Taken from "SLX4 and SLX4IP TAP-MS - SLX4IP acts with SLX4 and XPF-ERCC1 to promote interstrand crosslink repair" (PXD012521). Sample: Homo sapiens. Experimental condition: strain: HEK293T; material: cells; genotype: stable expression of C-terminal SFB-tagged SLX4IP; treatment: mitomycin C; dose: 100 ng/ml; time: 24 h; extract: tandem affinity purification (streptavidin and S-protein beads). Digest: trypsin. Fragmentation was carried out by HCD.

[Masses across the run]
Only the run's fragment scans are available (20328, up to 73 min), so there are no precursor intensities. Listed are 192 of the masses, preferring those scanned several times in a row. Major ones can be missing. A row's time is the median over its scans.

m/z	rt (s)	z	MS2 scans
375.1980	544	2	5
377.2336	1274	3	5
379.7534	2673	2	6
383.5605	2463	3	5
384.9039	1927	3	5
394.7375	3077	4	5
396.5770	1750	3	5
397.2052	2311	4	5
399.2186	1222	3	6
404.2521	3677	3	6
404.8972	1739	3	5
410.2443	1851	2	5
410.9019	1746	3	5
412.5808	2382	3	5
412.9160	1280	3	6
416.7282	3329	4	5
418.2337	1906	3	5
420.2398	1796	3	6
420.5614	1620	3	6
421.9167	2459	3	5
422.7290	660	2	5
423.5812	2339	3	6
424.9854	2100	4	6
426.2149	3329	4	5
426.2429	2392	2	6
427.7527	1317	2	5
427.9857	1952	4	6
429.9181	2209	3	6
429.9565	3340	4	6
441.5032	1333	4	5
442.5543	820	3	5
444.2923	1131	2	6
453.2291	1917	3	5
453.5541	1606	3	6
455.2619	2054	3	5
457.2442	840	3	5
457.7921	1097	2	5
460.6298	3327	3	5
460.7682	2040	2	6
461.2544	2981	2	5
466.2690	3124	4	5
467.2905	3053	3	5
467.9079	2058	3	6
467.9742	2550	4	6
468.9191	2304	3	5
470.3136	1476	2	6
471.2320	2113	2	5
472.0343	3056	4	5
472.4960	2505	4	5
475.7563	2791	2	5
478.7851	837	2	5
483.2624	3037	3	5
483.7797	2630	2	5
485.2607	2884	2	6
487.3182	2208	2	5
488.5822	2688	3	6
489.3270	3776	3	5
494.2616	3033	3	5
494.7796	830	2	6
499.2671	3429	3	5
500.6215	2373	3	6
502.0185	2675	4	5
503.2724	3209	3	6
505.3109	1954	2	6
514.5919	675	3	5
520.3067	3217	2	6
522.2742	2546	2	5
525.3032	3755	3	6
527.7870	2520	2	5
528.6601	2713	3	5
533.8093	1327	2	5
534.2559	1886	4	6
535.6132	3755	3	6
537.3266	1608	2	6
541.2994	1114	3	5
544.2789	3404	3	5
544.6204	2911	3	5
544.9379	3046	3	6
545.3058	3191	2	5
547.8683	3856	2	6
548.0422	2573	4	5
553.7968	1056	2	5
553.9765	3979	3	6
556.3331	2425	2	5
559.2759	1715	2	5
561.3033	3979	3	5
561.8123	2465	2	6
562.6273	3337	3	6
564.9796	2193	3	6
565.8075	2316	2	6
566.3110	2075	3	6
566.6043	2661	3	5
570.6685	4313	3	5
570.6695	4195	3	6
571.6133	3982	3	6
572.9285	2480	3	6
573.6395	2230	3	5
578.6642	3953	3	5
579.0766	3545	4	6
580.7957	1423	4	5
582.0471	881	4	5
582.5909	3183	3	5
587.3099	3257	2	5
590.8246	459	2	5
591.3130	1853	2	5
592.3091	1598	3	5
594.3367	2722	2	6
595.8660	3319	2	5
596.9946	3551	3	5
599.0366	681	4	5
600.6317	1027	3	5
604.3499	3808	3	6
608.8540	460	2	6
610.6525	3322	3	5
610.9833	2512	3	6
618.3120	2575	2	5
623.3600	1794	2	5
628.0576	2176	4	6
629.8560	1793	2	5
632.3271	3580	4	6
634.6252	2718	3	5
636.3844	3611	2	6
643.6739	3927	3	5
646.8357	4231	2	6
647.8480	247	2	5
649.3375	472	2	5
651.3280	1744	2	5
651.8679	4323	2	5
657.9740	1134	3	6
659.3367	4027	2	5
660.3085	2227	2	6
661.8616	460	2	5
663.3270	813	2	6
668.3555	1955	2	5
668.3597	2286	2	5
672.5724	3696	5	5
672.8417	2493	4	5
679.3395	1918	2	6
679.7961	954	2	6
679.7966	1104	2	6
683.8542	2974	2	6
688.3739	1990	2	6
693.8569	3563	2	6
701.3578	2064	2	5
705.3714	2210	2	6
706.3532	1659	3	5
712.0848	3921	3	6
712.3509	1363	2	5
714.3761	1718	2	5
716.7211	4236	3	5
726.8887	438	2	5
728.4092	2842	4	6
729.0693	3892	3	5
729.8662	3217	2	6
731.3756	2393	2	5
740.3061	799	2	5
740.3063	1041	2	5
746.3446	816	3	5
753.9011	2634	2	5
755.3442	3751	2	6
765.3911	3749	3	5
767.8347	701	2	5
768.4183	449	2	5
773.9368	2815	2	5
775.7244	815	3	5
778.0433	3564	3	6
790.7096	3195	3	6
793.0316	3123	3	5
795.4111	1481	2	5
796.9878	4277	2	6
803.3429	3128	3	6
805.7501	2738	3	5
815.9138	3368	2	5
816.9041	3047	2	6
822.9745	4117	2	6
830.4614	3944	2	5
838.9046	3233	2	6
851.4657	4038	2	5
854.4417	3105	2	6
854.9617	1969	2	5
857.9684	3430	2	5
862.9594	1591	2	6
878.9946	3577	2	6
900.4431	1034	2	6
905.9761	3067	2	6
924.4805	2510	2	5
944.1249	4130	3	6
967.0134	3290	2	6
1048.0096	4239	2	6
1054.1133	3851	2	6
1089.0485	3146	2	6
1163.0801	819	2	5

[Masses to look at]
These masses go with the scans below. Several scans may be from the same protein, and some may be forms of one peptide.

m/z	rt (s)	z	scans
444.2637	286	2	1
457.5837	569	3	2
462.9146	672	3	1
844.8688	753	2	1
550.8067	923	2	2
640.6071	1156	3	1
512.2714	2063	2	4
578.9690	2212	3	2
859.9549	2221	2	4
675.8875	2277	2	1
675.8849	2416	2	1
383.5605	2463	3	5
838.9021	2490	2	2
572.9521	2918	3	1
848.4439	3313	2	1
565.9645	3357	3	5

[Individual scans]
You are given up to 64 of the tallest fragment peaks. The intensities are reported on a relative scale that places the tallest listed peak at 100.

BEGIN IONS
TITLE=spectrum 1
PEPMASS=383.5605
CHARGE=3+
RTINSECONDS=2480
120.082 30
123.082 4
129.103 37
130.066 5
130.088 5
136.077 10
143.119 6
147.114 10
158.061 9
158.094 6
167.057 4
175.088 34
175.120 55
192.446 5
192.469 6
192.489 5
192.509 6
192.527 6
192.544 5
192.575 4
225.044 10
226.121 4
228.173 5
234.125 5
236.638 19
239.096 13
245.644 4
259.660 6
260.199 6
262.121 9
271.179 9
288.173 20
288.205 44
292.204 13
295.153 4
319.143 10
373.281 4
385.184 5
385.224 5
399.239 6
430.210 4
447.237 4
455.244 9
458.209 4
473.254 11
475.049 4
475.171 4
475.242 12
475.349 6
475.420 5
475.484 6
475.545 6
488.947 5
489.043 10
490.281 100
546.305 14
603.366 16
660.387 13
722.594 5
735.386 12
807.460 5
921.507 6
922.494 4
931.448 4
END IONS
Proposed peptides:
* VKNFGIW(ox)LR (90%)
Matched peaks:
| m/z | ion |
|---|---|
| 175.120 | y1 |
| 288.205 | y2 |
| 490.281 | y3 |
| 245.644 | y3^2 |
| 603.366 | y4 |
| 660.387 | y5 |
| 807.460 | y6 |
| 921.507 | y7 |
| 228.173 | b2 |
| 546.305 | b5 |
| 158.094 | y1-NH3 |
| 271.179 | y2-NH3 |
| 473.254 | y3-NH3 |
| 234.125 | NF-CO internal |
| 262.121 | NF internal |
| 319.143 | NFG internal |
| 447.237 | KNFG internal |
| 120.082 | F immonium |

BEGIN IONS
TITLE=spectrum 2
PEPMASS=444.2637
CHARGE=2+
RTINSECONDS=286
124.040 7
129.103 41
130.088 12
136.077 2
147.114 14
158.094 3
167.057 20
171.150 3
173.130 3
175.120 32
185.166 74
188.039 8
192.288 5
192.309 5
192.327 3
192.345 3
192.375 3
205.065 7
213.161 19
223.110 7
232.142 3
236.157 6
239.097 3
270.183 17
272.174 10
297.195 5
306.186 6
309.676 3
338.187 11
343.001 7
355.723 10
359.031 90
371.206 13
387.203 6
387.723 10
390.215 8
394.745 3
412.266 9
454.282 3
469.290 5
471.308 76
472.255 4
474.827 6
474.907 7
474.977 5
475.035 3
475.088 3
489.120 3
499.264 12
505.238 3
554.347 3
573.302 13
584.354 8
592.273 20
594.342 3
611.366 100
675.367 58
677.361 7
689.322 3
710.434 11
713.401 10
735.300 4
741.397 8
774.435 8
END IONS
Proposed peptides:
* LVGM(ox)PAKR (99%)
Matched peaks:
| m/z | ion |
|---|---|
| 175.120 | y1 |
| 471.308 | y4 |
| 236.157 | y4^2 |
| 309.676 | y5^2 |
| 675.367 | y6 |
| 338.187 | y6^2 |
| 774.435 | y7 |
| 387.723 | y7^2 |
| 213.161 | b2 |
| 270.183 | b3 |
| 713.401 | b7 |
| 158.094 | y1-NH3 |
| 454.282 | y4-NH3 |
| 554.347 | y5-CH4SO |
| 611.366 | y6-CH4SO |
| 306.186 | y6-CH4SO^2 |
| 710.434 | y7-CH4SO |
| 355.723 | y7-CH4SO^2 |
| 185.166 | a2 |
| 412.266 | p-CH4SO^2 |
| 297.195 | PAK internal |

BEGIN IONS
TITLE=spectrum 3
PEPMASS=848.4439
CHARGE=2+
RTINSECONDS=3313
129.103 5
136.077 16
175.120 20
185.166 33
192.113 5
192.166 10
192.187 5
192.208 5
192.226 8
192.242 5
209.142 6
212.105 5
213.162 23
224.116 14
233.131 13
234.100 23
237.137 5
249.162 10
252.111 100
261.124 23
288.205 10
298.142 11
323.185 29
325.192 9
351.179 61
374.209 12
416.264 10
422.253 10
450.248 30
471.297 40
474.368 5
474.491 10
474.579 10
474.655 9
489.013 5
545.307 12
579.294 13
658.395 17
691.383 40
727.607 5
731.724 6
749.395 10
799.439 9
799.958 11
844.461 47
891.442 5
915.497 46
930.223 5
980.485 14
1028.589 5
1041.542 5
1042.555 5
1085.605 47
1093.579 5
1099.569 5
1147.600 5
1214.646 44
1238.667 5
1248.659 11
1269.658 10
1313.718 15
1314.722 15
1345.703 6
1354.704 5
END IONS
Proposed peptides:
* QELRFIQYWQER (55%)
Matched peaks:
| m/z | ion |
|---|---|
| 175.120 | y1 |
| 915.497 | b7 |
| 136.077 | Y immonium |

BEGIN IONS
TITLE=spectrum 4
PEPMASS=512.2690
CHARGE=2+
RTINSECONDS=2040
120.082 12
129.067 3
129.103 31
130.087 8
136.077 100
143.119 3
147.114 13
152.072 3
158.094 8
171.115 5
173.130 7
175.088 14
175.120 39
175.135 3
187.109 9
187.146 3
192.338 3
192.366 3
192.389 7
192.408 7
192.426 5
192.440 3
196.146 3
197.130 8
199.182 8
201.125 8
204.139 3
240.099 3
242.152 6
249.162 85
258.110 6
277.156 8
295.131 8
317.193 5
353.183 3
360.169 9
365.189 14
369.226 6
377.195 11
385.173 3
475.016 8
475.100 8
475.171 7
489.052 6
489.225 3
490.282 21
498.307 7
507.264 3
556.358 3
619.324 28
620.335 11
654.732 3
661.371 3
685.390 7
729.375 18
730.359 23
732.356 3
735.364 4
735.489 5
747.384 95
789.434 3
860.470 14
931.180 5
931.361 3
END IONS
Proposed peptides:
* YIQELW(ox)R (90%)
Matched peaks:
| m/z | ion |
|---|---|
| 175.120 | y1 |
| 377.195 | y2 |
| 490.282 | y3 |
| 619.324 | y4 |
| 747.384 | y5 |
| 860.470 | y6 |
| 277.156 | b2 |
| 158.094 | y1-NH3 |
| 360.169 | y2-NH3 |
| 729.375 | y5-H2O |
| 730.359 | y5-NH3 |
| 365.189 | y5-H2O^2 |
| 249.162 | a2 |
| 240.099 | QE-H2O internal |
| 242.152 | IQ internal |
| 258.110 | QE internal |
| 136.077 | Y immonium |

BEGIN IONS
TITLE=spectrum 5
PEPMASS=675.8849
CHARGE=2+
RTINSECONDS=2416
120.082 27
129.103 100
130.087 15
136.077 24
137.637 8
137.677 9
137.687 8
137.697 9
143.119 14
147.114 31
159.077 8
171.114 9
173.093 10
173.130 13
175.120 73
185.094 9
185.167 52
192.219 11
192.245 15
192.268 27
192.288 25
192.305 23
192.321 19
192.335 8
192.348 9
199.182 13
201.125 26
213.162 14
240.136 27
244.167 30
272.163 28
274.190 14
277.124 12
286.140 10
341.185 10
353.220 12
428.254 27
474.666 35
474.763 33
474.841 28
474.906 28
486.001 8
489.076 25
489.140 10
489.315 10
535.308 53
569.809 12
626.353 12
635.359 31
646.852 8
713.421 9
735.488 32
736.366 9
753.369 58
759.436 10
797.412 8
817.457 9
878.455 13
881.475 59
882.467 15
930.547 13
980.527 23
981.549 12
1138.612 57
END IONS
Proposed peptides:
* VLGTVKW(diox)FNVR (90%)
Matched peaks:
| m/z | ion |
|---|---|
| 175.120 | y1 |
| 274.190 | y2 |
| 535.308 | y4 |
| 753.369 | y5 |
| 881.475 | y6 |
| 1138.612 | y9 |
| 569.809 | y9^2 |
| 626.353 | y10^2 |
| 213.162 | b2 |
| 353.220 | b4-H2O |
| 185.167 | a2 |
| 272.163 | LGT internal |
| 120.082 | F immonium |

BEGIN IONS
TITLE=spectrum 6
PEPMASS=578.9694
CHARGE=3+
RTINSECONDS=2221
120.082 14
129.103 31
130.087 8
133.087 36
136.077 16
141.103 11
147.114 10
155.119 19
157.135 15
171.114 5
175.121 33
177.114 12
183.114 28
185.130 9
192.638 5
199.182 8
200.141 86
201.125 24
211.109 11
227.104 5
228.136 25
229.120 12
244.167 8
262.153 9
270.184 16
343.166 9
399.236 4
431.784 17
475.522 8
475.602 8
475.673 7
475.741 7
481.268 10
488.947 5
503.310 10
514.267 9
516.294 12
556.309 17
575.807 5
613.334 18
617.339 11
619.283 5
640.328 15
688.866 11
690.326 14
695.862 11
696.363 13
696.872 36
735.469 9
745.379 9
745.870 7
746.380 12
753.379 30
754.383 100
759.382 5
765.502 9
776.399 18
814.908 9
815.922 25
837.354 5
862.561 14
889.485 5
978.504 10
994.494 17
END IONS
Proposed peptides:
* NLDIERP(ox)TYTNLNR (70%)
Matched peaks:
| m/z | ion |
|---|---|
| 175.121 | y1 |
| 516.294 | y4 |
| 617.339 | y5 |
| 994.494 | y8 |
| 575.807 | y9^2 |
| 640.328 | y10^2 |
| 696.872 | y11^2 |
| 754.383 | y12^2 |
| 228.136 | b2 |
| 343.166 | b3 |
| 745.379 | y12-H2O^2 |
| 745.870 | y12-NH3^2 |
| 211.109 | b2-NH3 |
| 200.141 | a2 |
| 399.236 | IER internal |
| 514.267 | DIER internal |
| 136.077 | Y immonium |

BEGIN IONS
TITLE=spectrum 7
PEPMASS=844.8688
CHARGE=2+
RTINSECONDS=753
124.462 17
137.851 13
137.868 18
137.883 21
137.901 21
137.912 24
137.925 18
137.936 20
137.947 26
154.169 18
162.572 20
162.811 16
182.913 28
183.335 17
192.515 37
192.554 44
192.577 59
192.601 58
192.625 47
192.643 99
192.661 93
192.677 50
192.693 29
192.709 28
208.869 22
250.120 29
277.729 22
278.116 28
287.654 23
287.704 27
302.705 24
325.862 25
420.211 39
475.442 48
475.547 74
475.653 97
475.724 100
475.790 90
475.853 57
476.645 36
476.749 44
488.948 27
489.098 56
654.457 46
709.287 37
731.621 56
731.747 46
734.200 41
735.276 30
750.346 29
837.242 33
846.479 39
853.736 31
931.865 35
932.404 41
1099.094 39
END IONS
Proposed peptides:
* NYQQNYQNSESGEK (50%)
Matched peaks:
| m/z | ion |
|---|---|
| 420.211 | y4 |
| 278.116 | b2 |
| 250.120 | a2 |

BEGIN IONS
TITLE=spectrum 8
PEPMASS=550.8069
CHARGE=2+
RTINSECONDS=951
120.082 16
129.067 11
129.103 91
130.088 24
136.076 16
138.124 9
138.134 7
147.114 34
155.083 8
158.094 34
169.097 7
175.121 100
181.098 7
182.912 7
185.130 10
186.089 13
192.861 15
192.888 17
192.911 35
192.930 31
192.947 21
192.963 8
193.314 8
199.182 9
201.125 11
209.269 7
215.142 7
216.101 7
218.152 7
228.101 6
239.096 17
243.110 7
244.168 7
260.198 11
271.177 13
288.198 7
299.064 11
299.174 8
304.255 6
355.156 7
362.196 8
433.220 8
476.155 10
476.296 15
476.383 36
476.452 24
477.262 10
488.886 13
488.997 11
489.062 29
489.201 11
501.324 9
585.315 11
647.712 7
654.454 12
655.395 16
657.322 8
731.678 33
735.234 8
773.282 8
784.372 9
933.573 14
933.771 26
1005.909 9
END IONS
Proposed peptides: unidentified

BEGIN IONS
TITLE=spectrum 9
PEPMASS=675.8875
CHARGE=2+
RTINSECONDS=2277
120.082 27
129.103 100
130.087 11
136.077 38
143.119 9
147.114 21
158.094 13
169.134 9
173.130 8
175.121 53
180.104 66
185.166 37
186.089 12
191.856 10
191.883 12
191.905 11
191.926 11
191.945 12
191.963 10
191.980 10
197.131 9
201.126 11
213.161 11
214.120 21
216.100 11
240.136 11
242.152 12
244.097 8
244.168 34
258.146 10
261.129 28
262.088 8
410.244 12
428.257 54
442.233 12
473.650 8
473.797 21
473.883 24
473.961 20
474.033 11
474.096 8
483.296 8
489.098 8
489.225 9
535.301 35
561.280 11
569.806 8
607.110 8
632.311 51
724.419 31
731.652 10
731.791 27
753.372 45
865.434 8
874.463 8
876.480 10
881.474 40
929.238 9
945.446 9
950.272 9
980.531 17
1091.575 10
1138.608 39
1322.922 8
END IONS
Same precursor as scan 5, but 2 min earlier. The peaks in common include scan 5's b2, y1, y4, y5, y6, y9 and y9^2.
Proposed peptides:
* VLGTVKW(diox)FNVR (90%)
Matched peaks:
| m/z | ion |
|---|---|
| 175.121 | y1 |
| 535.301 | y4 |
| 753.372 | y5 |
| 881.474 | y6 |
| 980.531 | y7 |
| 1138.608 | y9 |
| 569.806 | y9^2 |
| 213.161 | b2 |
| 158.094 | y1-NH3 |
| 185.166 | a2 |
| 240.136 | GTV-H2O internal |
| 258.146 | GTV internal |
| 120.082 | F immonium |

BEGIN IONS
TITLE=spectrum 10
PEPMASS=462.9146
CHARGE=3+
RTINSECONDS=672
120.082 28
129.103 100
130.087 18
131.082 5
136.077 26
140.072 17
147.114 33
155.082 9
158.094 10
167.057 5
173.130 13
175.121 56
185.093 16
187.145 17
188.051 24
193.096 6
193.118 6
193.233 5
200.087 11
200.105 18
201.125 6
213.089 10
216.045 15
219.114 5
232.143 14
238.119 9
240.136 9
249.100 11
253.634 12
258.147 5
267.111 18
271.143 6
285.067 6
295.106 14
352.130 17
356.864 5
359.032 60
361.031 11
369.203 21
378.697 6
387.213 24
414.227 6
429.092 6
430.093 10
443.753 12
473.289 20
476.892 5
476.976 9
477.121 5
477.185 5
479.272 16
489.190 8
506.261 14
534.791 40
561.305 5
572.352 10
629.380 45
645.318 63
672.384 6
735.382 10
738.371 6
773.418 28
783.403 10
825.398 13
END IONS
Proposed peptides:
* ETAQAIKGM(diox)HIR (40%)
Matched peaks:
| m/z | ion |
|---|---|
| 175.121 | y1 |
| 645.318 | y5 |
| 773.418 | y6 |
| 387.213 | y6^2 |
| 443.753 | y7^2 |
| 479.272 | y8^2 |
| 158.094 | y1-NH3 |
| 378.697 | y6-NH3^2 |
| 534.791 | y9-NH3^2 |
| 213.089 | b2-H2O |
| 271.143 | AQA internal |

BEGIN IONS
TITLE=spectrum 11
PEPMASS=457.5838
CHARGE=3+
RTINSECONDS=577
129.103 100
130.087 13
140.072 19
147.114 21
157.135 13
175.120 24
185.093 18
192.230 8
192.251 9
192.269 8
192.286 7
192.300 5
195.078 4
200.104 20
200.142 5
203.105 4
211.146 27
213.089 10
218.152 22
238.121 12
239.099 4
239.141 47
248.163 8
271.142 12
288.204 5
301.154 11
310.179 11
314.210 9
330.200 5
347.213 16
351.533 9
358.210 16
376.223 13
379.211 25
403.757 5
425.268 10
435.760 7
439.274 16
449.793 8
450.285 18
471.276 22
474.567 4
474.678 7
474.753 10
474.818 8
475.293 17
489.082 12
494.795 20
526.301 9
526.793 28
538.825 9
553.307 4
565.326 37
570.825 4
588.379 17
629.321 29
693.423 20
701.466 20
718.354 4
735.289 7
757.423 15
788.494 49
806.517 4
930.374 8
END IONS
Proposed peptides:
* ETAQAIKGM(ox)HIR (99%)
Matched peaks:
| m/z | ion |
|---|---|
| 175.120 | y1 |
| 288.204 | y2 |
| 425.268 | y3 |
| 629.321 | y5 |
| 757.423 | y6 |
| 379.211 | y6^2 |
| 435.760 | y7^2 |
| 471.276 | y8^2 |
| 570.825 | y10^2 |
| 565.326 | y5-CH4SO |
| 693.423 | y6-CH4SO |
| 347.213 | y6-CH4SO^2 |
| 403.757 | y7-CH4SO^2 |
| 439.274 | y8-CH4SO^2 |
| 526.793 | y9-NH3^2 |
| 538.825 | y10-CH4SO^2 |
| 213.089 | b2-H2O |
| 203.105 | a2 |

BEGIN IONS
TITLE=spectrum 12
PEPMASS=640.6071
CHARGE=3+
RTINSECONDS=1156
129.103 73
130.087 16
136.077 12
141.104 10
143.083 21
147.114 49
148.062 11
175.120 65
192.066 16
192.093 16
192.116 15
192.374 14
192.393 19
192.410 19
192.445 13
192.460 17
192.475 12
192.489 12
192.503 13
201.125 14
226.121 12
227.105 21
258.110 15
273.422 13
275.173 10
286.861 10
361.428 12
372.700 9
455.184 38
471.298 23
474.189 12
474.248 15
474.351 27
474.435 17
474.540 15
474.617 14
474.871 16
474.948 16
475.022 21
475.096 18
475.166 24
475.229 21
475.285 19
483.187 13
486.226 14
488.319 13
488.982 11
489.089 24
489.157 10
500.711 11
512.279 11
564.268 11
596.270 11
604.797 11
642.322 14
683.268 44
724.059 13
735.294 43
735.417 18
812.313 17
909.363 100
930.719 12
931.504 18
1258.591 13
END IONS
Proposed peptides:
* AADPPAENSSAPEAEQGGAE with a sodium ion in place of a proton (+21.982 Da) (unlocalised) (40%)
Matched peaks:
| m/z | ion |
|---|---|
| 483.187 | y5 |
| 683.268 | y7 |
| 812.313 | y8 |
| 909.363 | y9 |
| 143.083 | b2 |
| 258.110 | b3 |

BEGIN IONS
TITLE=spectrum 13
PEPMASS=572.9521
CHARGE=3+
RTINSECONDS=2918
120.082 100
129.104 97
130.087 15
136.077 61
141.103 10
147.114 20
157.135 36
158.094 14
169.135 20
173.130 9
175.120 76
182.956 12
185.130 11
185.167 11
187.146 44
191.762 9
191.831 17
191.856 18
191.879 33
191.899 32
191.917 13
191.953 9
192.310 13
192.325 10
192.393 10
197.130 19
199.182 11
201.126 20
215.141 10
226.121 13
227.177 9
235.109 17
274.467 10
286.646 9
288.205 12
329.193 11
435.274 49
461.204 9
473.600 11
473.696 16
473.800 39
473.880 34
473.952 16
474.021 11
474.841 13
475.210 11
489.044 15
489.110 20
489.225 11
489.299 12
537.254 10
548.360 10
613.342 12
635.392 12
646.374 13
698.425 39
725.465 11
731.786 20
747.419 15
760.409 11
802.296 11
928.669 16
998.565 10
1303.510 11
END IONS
Proposed peptides:
* IAEM(ox)EYSGANSIFLR (99%)
Matched peaks:
| m/z | ion |
|---|---|
| 175.120 | y1 |
| 288.205 | y2 |
| 435.274 | y3 |
| 548.360 | y4 |
| 635.392 | y5 |
| 185.130 | b2 |
| 158.094 | y1-NH3 |
| 157.135 | a2 |
| 120.082 | F immonium |
| 136.077 | Y immonium |

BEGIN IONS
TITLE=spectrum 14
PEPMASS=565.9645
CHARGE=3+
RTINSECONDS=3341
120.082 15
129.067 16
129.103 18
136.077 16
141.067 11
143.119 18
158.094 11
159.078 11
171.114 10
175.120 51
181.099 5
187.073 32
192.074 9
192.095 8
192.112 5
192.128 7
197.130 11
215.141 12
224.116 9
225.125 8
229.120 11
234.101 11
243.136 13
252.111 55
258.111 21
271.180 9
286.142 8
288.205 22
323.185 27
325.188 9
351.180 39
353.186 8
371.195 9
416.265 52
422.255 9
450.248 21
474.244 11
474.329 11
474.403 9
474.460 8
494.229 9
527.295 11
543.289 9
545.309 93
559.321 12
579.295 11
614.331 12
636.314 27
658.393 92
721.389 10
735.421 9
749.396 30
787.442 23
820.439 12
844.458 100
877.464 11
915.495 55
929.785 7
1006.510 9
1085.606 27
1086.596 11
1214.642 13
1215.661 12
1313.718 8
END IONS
Proposed peptides:
* QELRFIQYWQER (98%)
Matched peaks:
| m/z | ion |
|---|---|
| 175.120 | y1 |
| 258.111 | b2 |
| 371.195 | b3 |
| 527.295 | b4 |
| 787.442 | b6 |
| 915.495 | b7 |
| 158.094 | y1-NH3 |
| 353.186 | b3-H2O |
| 120.082 | F immonium |
| 136.077 | Y immonium |

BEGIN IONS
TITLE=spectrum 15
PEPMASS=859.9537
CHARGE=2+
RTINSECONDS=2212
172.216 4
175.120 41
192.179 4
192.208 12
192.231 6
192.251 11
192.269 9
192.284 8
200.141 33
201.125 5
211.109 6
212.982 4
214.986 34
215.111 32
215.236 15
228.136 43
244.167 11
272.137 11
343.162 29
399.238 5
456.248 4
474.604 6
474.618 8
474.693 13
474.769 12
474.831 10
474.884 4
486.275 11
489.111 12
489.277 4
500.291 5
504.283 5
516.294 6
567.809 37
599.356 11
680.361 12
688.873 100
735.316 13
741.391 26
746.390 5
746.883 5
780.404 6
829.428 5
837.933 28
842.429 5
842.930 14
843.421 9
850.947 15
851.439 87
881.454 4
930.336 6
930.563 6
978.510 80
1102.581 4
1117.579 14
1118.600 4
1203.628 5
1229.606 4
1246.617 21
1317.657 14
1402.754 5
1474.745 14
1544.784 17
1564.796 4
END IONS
Proposed peptides:
* NLDIERPTYTNLNR (99%)
Matched peaks:
| m/z | ion |
|---|---|
| 175.120 | y1 |
| 516.294 | y4 |
| 780.404 | y6 |
| 881.454 | y7 |
| 978.510 | y8 |
| 567.809 | y9^2 |
| 688.873 | y11^2 |
| 746.390 | y12^2 |
| 228.136 | b2 |
| 343.162 | b3 |
| 456.248 | b4 |
| 741.391 | b6 |
| 1317.657 | b11 |
| 1544.784 | b13 |
| 272.137 | y2-NH3 |
| 1117.579 | y9-NH3 |
| 1246.617 | y10-NH3 |
| 680.361 | y11-NH3^2 |
| 1474.745 | y12-NH3 |
| 211.109 | b2-NH3 |
| 200.141 | a2 |
| 850.947 | p-H2O^2 |
| 851.439 | p-NH3^2 |
| 399.238 | IER internal |

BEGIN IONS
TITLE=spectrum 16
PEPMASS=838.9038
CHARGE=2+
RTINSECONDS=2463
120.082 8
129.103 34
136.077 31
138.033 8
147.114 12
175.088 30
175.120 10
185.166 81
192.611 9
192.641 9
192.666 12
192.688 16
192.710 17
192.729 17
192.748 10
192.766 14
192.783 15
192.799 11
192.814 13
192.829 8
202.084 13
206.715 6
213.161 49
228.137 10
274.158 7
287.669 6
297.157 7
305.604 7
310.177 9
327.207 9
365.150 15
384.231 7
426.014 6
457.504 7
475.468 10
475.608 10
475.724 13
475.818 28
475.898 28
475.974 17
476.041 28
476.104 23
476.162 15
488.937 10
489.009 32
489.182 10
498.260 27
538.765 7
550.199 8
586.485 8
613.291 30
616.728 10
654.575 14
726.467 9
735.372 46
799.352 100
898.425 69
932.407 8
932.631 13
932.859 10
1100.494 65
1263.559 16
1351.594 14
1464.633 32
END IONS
Proposed peptides:
* VLNSYW(ox)VGEDSTYK (90%)
Matched peaks:
| m/z | ion |
|---|---|
| 147.114 | y1 |
| 310.177 | y2 |
| 498.260 | y4 |
| 613.291 | y5 |
| 799.352 | y7 |
| 898.425 | y8 |
| 1100.494 | y9 |
| 1263.559 | y10 |
| 1464.633 | y12 |
| 213.161 | b2 |
| 327.207 | b3 |
| 129.103 | y1-H2O |
| 185.166 | a2 |
| 202.084 | NS internal |
| 228.137 | LN internal |
| 365.150 | NSY internal |
| 136.077 | Y immonium |

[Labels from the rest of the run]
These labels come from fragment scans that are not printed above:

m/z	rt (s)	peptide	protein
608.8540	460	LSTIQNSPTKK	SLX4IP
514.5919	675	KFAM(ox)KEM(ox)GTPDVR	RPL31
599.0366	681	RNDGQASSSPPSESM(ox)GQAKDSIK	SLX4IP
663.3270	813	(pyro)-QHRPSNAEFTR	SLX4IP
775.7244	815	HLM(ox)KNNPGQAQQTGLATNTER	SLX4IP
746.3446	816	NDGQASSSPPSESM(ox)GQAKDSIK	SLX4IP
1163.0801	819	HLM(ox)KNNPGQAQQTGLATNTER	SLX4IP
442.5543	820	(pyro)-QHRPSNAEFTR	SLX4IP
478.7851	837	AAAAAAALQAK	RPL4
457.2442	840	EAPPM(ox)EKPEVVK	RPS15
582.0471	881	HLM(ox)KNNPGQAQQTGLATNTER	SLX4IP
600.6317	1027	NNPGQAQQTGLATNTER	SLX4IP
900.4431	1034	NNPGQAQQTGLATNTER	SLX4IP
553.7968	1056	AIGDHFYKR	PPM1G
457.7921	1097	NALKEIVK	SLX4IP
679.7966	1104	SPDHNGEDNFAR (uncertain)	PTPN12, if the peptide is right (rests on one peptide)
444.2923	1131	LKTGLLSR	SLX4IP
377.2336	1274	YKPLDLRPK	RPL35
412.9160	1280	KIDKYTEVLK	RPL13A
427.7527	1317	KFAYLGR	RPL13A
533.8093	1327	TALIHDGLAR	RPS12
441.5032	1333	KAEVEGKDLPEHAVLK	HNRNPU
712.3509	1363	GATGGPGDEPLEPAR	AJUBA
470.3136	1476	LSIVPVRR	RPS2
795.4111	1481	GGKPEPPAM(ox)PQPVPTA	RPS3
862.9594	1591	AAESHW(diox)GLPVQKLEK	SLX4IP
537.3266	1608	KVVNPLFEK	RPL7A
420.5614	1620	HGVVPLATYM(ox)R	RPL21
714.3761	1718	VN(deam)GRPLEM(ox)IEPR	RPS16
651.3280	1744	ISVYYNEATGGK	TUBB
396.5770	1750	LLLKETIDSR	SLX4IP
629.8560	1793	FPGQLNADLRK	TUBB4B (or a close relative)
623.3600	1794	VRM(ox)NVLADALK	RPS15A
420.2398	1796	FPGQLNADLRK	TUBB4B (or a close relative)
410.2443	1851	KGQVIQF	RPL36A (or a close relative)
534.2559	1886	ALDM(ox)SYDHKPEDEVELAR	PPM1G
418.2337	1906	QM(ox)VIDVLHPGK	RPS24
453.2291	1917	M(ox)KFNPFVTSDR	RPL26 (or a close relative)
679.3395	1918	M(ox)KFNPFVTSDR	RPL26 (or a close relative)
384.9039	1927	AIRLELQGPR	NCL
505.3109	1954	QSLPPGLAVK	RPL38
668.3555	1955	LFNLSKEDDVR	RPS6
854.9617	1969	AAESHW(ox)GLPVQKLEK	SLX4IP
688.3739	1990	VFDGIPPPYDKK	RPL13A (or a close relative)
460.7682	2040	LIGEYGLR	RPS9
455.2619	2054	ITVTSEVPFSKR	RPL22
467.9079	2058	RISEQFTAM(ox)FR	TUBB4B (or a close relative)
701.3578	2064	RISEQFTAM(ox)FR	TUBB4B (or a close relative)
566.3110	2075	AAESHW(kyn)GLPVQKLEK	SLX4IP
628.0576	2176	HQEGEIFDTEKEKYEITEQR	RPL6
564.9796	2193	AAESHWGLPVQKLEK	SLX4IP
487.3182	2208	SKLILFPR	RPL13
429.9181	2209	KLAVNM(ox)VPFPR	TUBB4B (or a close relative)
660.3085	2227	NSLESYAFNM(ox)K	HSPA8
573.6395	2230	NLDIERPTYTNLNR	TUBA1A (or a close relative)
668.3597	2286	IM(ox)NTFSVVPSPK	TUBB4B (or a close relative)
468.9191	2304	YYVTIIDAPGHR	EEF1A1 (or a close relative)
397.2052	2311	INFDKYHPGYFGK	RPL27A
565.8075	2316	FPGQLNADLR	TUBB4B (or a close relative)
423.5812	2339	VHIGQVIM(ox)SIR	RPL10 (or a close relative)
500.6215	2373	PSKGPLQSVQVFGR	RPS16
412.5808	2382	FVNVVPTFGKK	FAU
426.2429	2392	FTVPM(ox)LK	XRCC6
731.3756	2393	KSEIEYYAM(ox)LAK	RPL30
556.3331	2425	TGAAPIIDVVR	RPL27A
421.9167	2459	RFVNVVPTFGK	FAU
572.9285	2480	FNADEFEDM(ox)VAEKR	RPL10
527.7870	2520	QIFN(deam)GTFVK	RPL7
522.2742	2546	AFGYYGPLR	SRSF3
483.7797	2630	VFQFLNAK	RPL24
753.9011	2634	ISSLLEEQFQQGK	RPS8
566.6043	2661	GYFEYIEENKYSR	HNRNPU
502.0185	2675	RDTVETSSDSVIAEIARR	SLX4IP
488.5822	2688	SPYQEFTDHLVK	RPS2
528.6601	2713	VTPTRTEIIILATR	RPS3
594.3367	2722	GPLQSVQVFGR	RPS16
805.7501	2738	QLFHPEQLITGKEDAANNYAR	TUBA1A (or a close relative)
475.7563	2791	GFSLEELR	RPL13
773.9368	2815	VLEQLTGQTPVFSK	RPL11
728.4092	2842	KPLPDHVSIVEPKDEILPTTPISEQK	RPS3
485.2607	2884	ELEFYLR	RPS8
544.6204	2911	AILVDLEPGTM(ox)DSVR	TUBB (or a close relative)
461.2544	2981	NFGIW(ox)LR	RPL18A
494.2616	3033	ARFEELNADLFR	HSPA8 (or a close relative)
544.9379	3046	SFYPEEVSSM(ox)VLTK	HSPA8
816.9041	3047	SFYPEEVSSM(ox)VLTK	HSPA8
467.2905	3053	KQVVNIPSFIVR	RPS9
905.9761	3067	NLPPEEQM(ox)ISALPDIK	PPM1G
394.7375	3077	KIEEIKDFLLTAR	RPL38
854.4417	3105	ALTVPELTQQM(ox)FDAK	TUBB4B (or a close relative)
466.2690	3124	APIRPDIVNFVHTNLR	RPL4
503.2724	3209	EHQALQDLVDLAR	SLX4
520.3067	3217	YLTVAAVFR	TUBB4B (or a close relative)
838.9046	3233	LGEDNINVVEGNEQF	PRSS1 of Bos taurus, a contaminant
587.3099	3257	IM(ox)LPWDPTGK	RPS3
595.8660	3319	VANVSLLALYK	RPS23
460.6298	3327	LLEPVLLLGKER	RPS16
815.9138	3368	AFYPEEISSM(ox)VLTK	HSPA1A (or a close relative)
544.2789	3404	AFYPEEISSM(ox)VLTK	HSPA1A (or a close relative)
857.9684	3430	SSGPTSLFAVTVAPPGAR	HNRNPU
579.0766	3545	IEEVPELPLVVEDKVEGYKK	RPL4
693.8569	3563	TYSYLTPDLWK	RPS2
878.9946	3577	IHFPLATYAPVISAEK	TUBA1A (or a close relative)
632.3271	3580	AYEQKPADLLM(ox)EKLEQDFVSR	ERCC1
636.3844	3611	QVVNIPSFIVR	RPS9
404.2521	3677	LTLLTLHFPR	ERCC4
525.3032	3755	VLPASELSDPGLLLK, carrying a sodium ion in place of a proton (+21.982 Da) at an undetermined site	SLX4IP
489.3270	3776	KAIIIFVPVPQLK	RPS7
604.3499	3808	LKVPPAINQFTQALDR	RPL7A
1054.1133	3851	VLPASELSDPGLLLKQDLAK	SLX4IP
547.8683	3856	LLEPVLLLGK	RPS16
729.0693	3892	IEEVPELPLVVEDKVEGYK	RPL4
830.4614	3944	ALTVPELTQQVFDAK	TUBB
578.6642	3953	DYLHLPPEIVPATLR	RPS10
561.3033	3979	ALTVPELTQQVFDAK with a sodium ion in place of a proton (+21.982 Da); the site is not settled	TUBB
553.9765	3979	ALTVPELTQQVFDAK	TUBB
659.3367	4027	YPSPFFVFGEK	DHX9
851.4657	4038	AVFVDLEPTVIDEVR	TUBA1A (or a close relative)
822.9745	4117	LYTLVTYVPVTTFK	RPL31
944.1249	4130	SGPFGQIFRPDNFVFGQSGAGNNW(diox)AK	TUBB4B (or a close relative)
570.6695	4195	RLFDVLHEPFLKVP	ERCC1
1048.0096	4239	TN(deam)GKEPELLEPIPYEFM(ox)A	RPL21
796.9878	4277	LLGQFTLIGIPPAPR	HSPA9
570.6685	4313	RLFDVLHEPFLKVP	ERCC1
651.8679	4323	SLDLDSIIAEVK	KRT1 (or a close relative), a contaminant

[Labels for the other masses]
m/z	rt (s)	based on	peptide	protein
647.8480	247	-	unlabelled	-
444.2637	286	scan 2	LVGM(ox)PAKR	HSPA9
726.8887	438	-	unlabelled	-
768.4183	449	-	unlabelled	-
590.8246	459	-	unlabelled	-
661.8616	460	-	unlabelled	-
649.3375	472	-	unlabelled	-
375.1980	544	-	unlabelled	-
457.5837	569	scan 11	ETAQAIKGM(ox)HIR	RPL17
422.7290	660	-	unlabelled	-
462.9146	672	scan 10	ETAQAIKGM(diox)HIR (only a guess)	RPL17, if the peptide is right
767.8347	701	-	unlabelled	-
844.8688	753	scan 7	NYQQNYQNSESGEK (uncertain)	YBX1, if the peptide is right
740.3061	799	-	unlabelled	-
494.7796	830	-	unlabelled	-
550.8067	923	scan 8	unlabelled	-
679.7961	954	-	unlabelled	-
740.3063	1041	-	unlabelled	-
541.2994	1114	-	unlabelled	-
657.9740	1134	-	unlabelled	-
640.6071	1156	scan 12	AADPPAENSSAPEAEQGGAE, carrying a sodium ion in place of a proton (+21.982 Da) at an undetermined site (only a guess)	YBX1, if the peptide is right
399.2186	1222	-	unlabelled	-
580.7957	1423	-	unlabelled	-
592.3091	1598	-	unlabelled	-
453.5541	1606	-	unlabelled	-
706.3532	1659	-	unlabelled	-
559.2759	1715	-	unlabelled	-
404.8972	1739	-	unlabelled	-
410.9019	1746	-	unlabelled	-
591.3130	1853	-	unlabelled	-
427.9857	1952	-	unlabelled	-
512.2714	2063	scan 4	YIQELW(ox)R	RPL15
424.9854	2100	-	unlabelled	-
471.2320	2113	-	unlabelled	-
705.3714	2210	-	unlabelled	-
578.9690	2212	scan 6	NLDIERP(ox)TYTNLNR (uncertain)	TUBA1A (or a close relative), if the peptide is right
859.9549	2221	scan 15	NLDIERPTYTNLNR	TUBA1A (or a close relative)
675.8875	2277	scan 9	VLGTVKW(diox)FNVR	YBX1 (or a close relative)
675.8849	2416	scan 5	VLGTVKW(diox)FNVR	YBX1 (or a close relative)
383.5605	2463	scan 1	VKNFGIW(ox)LR	RPL18A
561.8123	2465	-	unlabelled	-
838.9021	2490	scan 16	VLNSYW(ox)VGEDSTYK	RPL15
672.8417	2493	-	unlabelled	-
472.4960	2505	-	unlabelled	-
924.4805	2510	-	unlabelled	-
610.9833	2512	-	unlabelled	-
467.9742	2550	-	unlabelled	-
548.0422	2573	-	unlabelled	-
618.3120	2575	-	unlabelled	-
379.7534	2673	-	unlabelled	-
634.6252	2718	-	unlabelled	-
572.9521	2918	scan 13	IAEM(ox)EYSGANSIFLR	BYSL
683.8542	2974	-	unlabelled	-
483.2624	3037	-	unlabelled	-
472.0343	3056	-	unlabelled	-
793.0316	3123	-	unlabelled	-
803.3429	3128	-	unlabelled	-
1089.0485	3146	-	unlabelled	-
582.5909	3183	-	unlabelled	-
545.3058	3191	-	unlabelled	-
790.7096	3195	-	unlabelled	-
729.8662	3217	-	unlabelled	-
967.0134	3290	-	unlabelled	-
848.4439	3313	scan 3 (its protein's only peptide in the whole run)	QELRFIQYWQER (uncertain)	GOLGA8S (or a close relative), if the peptide is right (rests on one peptide)
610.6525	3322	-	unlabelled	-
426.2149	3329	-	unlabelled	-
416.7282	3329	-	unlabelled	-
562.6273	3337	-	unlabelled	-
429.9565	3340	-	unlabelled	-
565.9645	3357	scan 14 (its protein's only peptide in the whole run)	QELRFIQYWQER	GOLGA8S (or a close relative) (rests on one peptide)
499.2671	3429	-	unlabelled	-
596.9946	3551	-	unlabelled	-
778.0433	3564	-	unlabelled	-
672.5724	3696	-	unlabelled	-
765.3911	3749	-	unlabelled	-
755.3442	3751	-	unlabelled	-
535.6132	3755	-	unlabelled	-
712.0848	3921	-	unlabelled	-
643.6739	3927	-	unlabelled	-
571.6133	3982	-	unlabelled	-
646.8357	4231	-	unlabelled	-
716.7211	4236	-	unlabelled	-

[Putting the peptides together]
- Scans 4 and 16: 2 peptides of Large ribosomal subunit protein eL15 (RPL15, P61313). These scans cover residues 6-12 and 115-128 of its 204 residues.